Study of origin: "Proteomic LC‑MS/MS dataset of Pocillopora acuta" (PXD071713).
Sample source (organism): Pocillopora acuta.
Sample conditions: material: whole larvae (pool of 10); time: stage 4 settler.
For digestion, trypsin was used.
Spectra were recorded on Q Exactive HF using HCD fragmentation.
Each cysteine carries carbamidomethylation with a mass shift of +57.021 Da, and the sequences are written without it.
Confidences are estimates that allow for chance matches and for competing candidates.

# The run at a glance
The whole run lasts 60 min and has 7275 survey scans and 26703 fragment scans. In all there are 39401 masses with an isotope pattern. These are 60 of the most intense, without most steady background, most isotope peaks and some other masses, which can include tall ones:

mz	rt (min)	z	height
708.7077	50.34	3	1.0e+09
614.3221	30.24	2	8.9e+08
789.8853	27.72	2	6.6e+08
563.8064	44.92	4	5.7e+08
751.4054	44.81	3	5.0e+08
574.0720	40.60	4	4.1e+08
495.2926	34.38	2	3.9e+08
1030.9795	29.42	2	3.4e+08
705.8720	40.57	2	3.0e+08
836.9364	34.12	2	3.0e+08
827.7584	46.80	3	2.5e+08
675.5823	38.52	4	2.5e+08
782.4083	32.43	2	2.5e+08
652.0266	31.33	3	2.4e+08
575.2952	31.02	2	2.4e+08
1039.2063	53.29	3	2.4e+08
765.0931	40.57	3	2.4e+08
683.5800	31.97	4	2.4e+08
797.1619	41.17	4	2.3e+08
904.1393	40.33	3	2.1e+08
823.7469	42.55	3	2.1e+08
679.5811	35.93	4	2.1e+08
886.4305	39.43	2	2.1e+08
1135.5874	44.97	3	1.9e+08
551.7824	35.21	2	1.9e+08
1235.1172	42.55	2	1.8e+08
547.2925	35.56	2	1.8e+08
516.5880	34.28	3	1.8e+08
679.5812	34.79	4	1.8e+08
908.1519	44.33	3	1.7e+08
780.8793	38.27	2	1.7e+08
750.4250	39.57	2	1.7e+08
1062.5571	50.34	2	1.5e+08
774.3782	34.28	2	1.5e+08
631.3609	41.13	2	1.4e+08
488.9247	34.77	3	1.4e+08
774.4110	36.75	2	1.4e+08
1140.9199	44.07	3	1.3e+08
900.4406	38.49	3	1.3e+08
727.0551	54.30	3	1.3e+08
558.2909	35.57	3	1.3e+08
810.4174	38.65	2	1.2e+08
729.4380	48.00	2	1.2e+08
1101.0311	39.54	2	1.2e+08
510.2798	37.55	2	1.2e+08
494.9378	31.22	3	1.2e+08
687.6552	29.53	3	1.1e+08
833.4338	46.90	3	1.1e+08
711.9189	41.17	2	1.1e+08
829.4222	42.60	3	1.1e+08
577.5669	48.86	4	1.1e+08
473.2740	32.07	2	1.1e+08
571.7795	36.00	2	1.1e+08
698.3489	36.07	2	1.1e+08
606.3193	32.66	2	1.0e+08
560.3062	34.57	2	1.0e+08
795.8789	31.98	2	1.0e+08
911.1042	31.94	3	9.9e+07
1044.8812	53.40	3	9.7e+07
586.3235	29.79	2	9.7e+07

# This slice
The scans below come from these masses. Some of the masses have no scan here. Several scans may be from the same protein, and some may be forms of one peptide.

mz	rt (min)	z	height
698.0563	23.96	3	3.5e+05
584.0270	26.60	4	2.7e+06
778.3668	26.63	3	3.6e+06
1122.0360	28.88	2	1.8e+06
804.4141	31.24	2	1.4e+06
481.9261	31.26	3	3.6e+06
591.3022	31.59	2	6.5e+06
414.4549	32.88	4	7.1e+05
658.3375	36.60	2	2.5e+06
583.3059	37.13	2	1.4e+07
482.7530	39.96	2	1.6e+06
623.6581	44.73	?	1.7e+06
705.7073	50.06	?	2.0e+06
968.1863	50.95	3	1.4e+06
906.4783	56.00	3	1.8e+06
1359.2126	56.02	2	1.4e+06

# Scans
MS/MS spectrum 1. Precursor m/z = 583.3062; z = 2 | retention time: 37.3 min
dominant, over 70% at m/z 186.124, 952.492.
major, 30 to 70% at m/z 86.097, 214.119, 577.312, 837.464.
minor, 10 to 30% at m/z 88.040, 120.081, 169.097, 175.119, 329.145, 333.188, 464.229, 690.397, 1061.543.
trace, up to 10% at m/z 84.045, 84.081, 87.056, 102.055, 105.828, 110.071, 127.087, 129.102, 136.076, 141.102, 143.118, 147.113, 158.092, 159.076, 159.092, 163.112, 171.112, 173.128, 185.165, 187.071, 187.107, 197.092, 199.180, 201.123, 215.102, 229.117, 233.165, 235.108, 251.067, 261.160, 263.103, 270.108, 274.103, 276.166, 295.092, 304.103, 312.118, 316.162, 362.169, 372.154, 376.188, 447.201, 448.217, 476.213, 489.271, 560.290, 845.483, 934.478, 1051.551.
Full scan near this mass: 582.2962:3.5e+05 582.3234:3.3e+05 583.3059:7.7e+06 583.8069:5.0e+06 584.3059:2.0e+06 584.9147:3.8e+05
ID: NVDFIIMGTR (0.99)
Fragment ions:
175.119 → y1
276.166 → y2
333.188 → y3
464.229 → y4
577.312 → y5
690.397 → y6
837.464 → y7
952.492 → y8
1051.551 → y9
214.119 → b2
329.145 → b3
476.213 → b4
158.092 → y1-NH3
316.162 → y3-NH3
447.201 → y4-NH3
560.290 → y5-NH3
934.478 → y8-H2O
197.092 → b2-NH3
312.118 → b3-NH3
87.056 → a1
186.124 → a2
448.217 → a4
159.076 → internal-GT
187.107 → internal-VD-CO
215.102 → internal-VD
233.165 → internal-FI-CO
235.108 → internal-DF-CO
261.160 → internal-FI
263.103 → internal-DF
362.169 → internal-VDF
376.188 → internal-DFI
489.271 → internal-DFII
86.097 → imm(L/I)
88.040 → imm(D)
120.081 → imm(F)

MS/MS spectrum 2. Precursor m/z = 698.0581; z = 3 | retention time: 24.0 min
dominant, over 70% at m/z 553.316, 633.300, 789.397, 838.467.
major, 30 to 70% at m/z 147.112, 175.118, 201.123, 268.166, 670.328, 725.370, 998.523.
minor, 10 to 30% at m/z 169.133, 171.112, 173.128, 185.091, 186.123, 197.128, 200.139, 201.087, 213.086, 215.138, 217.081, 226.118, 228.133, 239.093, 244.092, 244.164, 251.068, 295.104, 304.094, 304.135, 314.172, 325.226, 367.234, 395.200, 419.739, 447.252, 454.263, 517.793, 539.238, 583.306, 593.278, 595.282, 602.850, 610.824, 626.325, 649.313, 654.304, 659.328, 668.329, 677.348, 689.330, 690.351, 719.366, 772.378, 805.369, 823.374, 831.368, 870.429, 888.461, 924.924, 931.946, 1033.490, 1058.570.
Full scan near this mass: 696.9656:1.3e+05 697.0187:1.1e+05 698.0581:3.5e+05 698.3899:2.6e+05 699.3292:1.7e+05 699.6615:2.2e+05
ID: VLHHTHIPVAVVPVKEEST (0.90)
Fragment ions:
593.278 → y5
789.397 → y7
395.200 → y7^2
888.461 → y8
1058.570 → y10
725.370 → b6
838.467 → b7
419.739 → b7^2
517.793 → b9^2
553.316 → b10^2
602.850 → b11^2
772.378 → y7-NH3
268.166 → internal-PVA
367.234 → internal-PVAV
454.263 → internal-PVKE
583.306 → internal-PVKEE

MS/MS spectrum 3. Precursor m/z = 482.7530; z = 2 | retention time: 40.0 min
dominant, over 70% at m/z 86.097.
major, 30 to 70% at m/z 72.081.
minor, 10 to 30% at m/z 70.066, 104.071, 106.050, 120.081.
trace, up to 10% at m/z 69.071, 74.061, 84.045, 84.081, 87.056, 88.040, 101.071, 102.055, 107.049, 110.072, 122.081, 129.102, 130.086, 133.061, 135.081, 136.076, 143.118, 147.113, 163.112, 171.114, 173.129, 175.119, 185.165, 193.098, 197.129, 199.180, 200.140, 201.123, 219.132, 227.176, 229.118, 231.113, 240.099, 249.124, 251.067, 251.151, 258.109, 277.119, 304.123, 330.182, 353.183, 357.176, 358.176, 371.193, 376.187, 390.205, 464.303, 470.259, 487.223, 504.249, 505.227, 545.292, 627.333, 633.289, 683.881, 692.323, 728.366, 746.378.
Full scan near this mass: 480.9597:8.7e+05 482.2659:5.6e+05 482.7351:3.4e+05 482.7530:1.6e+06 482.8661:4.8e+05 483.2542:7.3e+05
ID: EFVEQLLS (0.99)
Fragment ions:
106.050 → y1
219.132 → y2
277.119 → b2
376.187 → b3
505.227 → b4
633.289 → b5
746.378 → b6
88.040 → y1-H2O
201.123 → y2-H2O
358.176 → b3-H2O
487.223 → b4-H2O
728.366 → b6-H2O
102.055 → a1
249.124 → a2
199.180 → internal-LL-CO
227.176 → internal-LL
229.118 → internal-VE
240.099 → internal-EQ-H2O
258.109 → internal-EQ
353.183 → internal-EQL-H2O
357.176 → internal-VEQ
371.193 → internal-EQL
470.259 → internal-VEQL
504.249 → internal-FVEQ
72.081 → imm(V)
84.045 → imm(E-H2O)
86.097 → imm(L/I)
101.071 → imm(Q)
120.081 → imm(F)

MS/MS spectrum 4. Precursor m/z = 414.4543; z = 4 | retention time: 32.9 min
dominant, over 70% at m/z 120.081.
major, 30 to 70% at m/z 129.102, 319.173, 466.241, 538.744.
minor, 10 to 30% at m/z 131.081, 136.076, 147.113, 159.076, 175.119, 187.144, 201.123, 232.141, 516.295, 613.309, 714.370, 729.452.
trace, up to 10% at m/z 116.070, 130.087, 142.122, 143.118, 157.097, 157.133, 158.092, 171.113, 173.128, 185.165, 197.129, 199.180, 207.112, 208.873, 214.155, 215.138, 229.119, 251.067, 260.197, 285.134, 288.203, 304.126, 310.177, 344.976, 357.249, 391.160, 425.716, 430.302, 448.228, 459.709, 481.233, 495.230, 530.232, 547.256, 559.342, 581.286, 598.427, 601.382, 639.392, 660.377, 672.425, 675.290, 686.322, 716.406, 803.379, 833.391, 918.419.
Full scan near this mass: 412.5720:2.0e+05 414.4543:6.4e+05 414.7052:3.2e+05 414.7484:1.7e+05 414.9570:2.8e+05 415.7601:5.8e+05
ID: SADKFHFQDIFSGR (0.99)
Fragment ions:
175.119 → y1
232.141 → y2
319.173 → y3
466.241 → y4
159.076 → b2
686.322 → b6
833.391 → b7
481.233 → b8^2
538.744 → b9^2
158.092 → y1-NH3
448.228 → y4-H2O
530.232 → b9-NH3^2
131.081 → a2
201.123 → internal-DI-CO
229.119 → internal-DI
285.134 → internal-FH
391.160 → internal-FQD
120.081 → imm(F)

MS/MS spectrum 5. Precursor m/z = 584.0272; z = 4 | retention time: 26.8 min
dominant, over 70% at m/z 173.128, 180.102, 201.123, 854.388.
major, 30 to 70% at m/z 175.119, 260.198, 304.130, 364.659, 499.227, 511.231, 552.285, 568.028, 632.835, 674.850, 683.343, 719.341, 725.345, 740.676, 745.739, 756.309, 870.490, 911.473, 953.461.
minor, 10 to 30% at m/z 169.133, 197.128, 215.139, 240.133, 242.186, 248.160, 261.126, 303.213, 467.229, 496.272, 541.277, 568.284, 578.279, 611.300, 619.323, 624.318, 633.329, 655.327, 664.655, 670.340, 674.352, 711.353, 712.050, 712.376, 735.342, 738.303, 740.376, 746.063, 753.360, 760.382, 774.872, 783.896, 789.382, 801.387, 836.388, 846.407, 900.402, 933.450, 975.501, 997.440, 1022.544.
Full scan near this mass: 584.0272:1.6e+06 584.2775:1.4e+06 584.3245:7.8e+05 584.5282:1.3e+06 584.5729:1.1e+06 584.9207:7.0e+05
ID: IM(ox)EETM(ox)KEVEKVENDFTTK (0.99)
Fragment ions:
248.160 → y2
496.272 → y4
611.300 → y5
725.345 → y6
854.388 → y7
953.461 → y8
541.277 → y9^2
655.327 → y11^2
783.896 → y13^2
740.676 → y18^3
261.126 → b2
240.133 → y4-NH3^2
836.388 → y7-H2O
711.353 → y12-NH3^2
197.128 → b2-CH4SO
568.028 → prec-CH4SO^4
568.284 → prec-CH4SO^4 13C

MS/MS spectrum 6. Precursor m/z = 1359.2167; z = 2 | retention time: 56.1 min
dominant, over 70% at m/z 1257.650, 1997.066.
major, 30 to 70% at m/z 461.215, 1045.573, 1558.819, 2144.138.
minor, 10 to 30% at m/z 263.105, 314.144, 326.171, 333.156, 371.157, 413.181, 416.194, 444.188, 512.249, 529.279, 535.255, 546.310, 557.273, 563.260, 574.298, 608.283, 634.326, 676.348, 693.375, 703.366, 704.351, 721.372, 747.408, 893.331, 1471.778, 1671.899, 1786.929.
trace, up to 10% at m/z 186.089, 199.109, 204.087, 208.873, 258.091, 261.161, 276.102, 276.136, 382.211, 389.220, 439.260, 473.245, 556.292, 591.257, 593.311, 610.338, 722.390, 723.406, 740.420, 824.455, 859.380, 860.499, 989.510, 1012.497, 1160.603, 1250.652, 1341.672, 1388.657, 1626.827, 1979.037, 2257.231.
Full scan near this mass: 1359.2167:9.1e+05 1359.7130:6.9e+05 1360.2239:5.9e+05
ID: GAGQFIFPIDLSITPDGQILVCEVK (0.99)
Fragment ions:
535.255 → y4
634.326 → y5
747.408 → y6
860.499 → y7
1045.573 → y9
1160.603 → y10
1257.650 → y11
1471.778 → y13
1558.819 → y14
1671.899 → y15
1786.929 → y16
1997.066 → y18
2144.138 → y19
2257.231 → y20
186.089 → b3
314.144 → b4
461.215 → b5
574.298 → b6
721.372 → b7
1341.672 → y12-NH3
1979.037 → y18-H2O
444.188 → b5-NH3
556.292 → b6-H2O
557.273 → b6-NH3
703.366 → b7-H2O
704.351 → b7-NH3
693.375 → a7
199.109 → internal-TP
261.161 → internal-FI
276.136 → internal-QF
326.171 → internal-PID
333.156 → internal-GQF
371.157 → internal-TPDG
389.220 → internal-QFI
439.260 → internal-PIDL

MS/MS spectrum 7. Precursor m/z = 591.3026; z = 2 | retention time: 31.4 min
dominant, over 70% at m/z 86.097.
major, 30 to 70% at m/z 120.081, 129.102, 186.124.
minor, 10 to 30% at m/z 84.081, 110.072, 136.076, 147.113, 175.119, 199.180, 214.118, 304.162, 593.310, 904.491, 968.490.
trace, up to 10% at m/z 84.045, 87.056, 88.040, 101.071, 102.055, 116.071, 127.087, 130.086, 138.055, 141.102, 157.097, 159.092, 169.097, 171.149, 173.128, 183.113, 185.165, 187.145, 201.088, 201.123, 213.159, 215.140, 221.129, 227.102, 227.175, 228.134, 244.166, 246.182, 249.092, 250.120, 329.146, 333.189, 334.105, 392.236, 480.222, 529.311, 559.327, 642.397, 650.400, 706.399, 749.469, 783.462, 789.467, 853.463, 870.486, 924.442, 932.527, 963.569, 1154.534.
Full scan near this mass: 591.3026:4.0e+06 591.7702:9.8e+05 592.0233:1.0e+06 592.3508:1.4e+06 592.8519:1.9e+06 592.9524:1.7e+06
Compared with scan 1, this peptide measures about 15.99 Da heavier. Recurring here: scan 1's b2, b3, y1 and y3. Moved by the same mass: that scan's y4 to 480.222, y5 to 593.310, y6 to 706.399, y7 to 853.463, y8 to 968.490.
ID: NVDFIIM(ox)GTR (0.99)
Fragment ions:
175.119 → y1
333.189 → y3
480.222 → y4
593.310 → y5
706.399 → y6
853.463 → y7
968.490 → y8
214.118 → b2
329.146 → b3
529.311 → y5-CH4SO
642.397 → y6-CH4SO
789.467 → y7-CH4SO
904.491 → y8-CH4SO
87.056 → a1
186.124 → a2
199.180 → internal-II-CO
227.175 → internal-II
86.097 → imm(L/I)
88.040 → imm(D)
120.081 → imm(F)

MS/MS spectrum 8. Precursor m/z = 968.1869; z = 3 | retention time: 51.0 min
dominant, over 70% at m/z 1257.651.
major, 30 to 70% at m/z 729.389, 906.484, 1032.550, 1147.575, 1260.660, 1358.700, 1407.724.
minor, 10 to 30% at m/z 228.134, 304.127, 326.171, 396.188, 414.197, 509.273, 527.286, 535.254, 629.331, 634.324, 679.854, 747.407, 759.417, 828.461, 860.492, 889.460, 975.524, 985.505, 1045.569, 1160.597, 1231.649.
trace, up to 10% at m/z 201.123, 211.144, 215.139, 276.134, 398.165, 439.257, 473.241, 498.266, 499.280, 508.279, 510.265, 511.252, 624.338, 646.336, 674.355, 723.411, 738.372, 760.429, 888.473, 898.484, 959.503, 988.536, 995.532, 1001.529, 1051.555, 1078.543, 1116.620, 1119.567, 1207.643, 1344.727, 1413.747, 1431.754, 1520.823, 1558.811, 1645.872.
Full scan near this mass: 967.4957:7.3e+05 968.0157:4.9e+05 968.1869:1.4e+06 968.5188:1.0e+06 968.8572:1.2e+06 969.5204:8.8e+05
Compared with scan 6, this peptide measures about 185.12 Da heavier. Shared peaks include scan 6's y4, y5, y6, y7, y9, y10, y11 and y14. Moved by the same mass: scan 6's b5 to 646.336 (b7 here), b6 to 759.417 (b8 here), b7 to 906.484 (b9 here).
ID: GKGAGQFIFPIDLSITPDGQILVCEVK (0.99)
Fragment ions:
535.254 → y4
634.324 → y5
747.407 → y6
860.492 → y7
1045.569 → y9
1160.597 → y10
1257.651 → y11
629.331 → y11^2
1358.700 → y12
679.854 → y12^2
1558.811 → y14
646.336 → b7
759.417 → b8
906.484 → b9
1116.620 → b11
1231.649 → b12
1344.727 → b13
1431.754 → b14
729.389 → y6-H2O
888.473 → b9-H2O
889.460 → b9-NH3
1413.747 → b14-H2O
201.123 → internal-LS
211.144 → internal-PI
215.139 → internal-IT
276.134 → internal-QF
326.171 → internal-PID
398.165 → internal-PDGQ
439.257 → internal-PIDL
473.241 → internal-FPID
511.252 → internal-PDGQI
624.338 → internal-PDGQIL
Probable co-eluting peptide: EGINIFLDGFVPTENLR (2+), giving b4 414.197, b5 527.286, b6 674.355, y7 828.461, y8 975.524, y9 1032.550, y10 1147.575, y11 1260.660, y12 1407.724

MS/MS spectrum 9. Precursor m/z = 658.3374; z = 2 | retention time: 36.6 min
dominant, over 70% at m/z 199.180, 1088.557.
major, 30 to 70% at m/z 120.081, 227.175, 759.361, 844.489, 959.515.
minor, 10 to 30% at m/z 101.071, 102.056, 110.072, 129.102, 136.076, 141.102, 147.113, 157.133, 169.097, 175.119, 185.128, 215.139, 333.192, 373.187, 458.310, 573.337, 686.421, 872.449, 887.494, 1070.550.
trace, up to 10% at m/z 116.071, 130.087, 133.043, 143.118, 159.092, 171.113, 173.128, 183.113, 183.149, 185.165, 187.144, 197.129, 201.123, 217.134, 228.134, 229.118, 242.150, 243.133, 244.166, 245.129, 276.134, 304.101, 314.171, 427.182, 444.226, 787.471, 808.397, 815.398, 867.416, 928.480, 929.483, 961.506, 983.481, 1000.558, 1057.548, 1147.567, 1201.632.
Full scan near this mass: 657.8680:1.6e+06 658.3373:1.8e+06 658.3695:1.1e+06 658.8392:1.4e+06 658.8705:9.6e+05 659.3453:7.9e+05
ID: APFQLPAEEWK (0.99)
Fragment ions:
147.113 → y1
333.192 → y2
759.361 → y6
872.449 → y7
1147.567 → y9
169.097 → b2
444.226 → b4
983.481 → b9
129.102 → y1-H2O
130.087 → y1-NH3
141.102 → a2
101.071 → imm(Q)
102.056 → imm(E)
120.081 → imm(F)
159.092 → imm(W)
Probable co-eluting peptide: LIEDGTLDALVR (2+), giving y1 175.119, b2 227.175, y4 458.310, y5 573.337, y6 686.421, y7 787.471, y8 844.489, y9 959.515, y10 1088.557

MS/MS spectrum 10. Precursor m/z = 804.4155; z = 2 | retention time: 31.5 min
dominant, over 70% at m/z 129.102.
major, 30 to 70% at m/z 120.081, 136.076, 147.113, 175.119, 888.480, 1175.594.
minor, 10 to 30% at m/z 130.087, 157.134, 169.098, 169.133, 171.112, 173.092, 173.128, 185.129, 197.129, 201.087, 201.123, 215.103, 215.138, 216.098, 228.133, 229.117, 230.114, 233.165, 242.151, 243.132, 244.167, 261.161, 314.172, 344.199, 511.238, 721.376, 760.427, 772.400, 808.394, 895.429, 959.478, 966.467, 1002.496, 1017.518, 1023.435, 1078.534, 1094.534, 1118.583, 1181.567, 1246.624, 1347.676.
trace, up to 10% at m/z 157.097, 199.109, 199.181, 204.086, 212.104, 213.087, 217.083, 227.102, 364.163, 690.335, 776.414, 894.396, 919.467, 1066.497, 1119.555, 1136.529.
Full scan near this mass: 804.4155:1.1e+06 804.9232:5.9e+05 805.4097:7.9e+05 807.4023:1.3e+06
ID: IFTAGTEGATIEIER (0.99)
Fragment ions:
175.119 → y1
760.427 → y6
888.480 → y8
1017.518 → y9
1118.583 → y10
1175.594 → y11
1246.624 → y12
1347.676 → y13
261.161 → b2
344.199 → b3-H2O
233.165 → a2
212.104 → internal-TAG-H2O
230.114 → internal-TAG
120.081 → imm(F)

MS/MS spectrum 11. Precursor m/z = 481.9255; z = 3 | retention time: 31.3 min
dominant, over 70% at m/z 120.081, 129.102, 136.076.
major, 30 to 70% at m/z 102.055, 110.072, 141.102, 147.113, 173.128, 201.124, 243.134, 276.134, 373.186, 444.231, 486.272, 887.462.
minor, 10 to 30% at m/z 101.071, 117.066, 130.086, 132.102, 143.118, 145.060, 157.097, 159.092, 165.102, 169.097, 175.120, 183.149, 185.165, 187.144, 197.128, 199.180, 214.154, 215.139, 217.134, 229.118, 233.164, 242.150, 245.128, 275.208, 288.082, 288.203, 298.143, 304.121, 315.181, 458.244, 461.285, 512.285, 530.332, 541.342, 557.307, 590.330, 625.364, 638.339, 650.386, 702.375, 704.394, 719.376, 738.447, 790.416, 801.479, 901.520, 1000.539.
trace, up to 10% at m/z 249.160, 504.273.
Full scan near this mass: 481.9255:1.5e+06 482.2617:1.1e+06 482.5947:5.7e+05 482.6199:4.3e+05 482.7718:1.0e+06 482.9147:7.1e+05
Against scan 9, the neutral mass is about 128.09 Da heavier. Shared peaks include that scan's b2 and y1. Moved by the same mass: scan 9's y2 to 461.285 (y3 here), y6 to 887.462 (y7 here), y7 to 1000.539 (y8 here).
ID: APFQLPAEEWKK (0.99)
Fragment ions:
147.113 → y1
275.208 → y2
461.285 → y3
590.330 → y4
719.376 → y5
790.416 → y6
887.462 → y7
1000.539 → y8
638.339 → y10^2
458.244 → y11^3
169.097 → b2
557.307 → b5
129.102 → y1-H2O
130.086 → y1-NH3
141.102 → a2
373.186 → internal-PFQ
486.272 → internal-PFQL
101.071 → imm(Q)
102.055 → imm(E)
120.081 → imm(F)
159.092 → imm(W)
Probable co-eluting peptide: GSDDGIYLIEHVK (3+), giving b2 145.060, y4 512.285, y5 625.364, y6 738.447, y7 901.520

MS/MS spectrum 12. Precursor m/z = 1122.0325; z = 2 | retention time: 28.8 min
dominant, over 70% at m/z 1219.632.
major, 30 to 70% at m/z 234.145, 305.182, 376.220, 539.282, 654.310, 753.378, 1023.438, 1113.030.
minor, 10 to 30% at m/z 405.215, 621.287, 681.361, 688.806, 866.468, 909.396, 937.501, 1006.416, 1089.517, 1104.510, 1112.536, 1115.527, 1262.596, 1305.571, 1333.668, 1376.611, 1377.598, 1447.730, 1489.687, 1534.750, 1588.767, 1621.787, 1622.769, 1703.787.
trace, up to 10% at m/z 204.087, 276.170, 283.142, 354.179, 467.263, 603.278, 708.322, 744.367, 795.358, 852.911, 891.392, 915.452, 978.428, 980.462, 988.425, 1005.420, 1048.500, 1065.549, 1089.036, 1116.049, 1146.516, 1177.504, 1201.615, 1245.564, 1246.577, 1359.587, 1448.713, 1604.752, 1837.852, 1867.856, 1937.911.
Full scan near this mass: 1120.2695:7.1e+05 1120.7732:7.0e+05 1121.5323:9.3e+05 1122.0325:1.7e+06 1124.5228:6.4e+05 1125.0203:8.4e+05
ID: KFESESSNNPGQAIVDYAASK as its M+1 isotope (0.99)
Fragment ions:
234.145 → y2
305.182 → y3
376.220 → y4
539.282 → y5
654.310 → y6
753.378 → y7
866.468 → y8
937.501 → y9
1065.549 → y10
1219.632 → y12
1333.668 → y13
1447.730 → y14
1534.750 → y15
1621.787 → y16
1837.852 → y18
276.170 → b2
405.215 → b3
621.287 → b5
708.322 → b6
795.358 → b7
909.396 → b8
1023.438 → b9
1177.504 → b11
1305.571 → b12
1376.611 → b13
688.806 → b13^2
1489.687 → b14
1588.767 → b15
1703.787 → b16
1937.911 → b18
1201.615 → y12-H2O
1604.752 → y16-NH3
603.278 → b5-H2O
891.392 → b8-H2O
1005.420 → b9-H2O
1006.416 → b9-NH3
1359.587 → b13-NH3
1112.536 → prec-H2O^2
1113.030 → prec-NH3^2
283.142 → internal-PGQ
354.179 → internal-PGQA
467.263 → internal-PGQAI

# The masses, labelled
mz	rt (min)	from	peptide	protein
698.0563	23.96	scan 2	VLHHTHIPVAVVPVKEEST	UspA domain-containing protein (A0AAU9WSG8)
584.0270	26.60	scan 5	IM(ox)EETM(ox)KEVEKVENDFTTK	UspA domain-containing protein (A0AAU9WSG8)
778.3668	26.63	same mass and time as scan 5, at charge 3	IM(ox)EETM(ox)KEVEKVENDFTTK	UspA domain-containing protein (A0AAU9WSG8)
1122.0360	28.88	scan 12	KFESESSNNPGQAIVDYAASK as its M+1 isotope	UspA domain-containing protein (A0AAU9WSG8)
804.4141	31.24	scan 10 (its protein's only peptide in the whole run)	IFTAGTEGATIEIER	Dynactin subunit 1 (A0A3M6TAU5) (rests on one peptide)
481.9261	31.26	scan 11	APFQLPAEEWKK	UspA domain-containing protein (A0AAU9WSG8)
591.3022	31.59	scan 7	NVDFIIM(ox)GTR	UspA domain-containing protein (A0AAU9WSG8)
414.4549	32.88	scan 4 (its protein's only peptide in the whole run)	SADKFHFQDIFSGR	Uncharacterized protein (A0A3M6THY9) (rests on one peptide)
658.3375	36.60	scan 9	APFQLPAEEWK	UspA domain-containing protein (A0AAU9WSG8)
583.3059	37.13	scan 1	NVDFIIMGTR	UspA domain-containing protein (A0AAU9WSG8)
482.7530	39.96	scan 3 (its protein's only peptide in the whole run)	EFVEQLLS	Thioredoxin domain-containing protein (A0A3M6V5A2) (rests on one peptide)
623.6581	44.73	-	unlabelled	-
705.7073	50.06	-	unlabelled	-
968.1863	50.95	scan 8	GKGAGQFIFPIDLSITPDGQILVCEVK	SMP-30/Gluconolactonase/LRE-like region domain-containing protein (A0A3M6UZB8)
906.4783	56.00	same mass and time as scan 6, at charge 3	GAGQFIFPIDLSITPDGQILVCEVK	SMP-30/Gluconolactonase/LRE-like region domain-containing protein (A0A3M6UZB8)
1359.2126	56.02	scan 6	GAGQFIFPIDLSITPDGQILVCEVK	SMP-30/Gluconolactonase/LRE-like region domain-containing protein (A0A3M6UZB8)

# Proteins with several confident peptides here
- Scans 1, 2, 5, 7, 9, 11 and 12: 6 peptides of UspA domain-containing protein (PMEA_00011268, A0AAU9WSG8, Pocillopora meandrina). These scans cover residues 53-83, 91-121 and 138-156 of its 156 residues.
- Scans 6 and 8: 2 peptides of SMP-30/Gluconolactonase/LRE-like region domain-containing protein (pdam_00014637, A0A3M6UZB8, Pocillopora damicornis). These scans cover residues 246-272 of its 290 residues.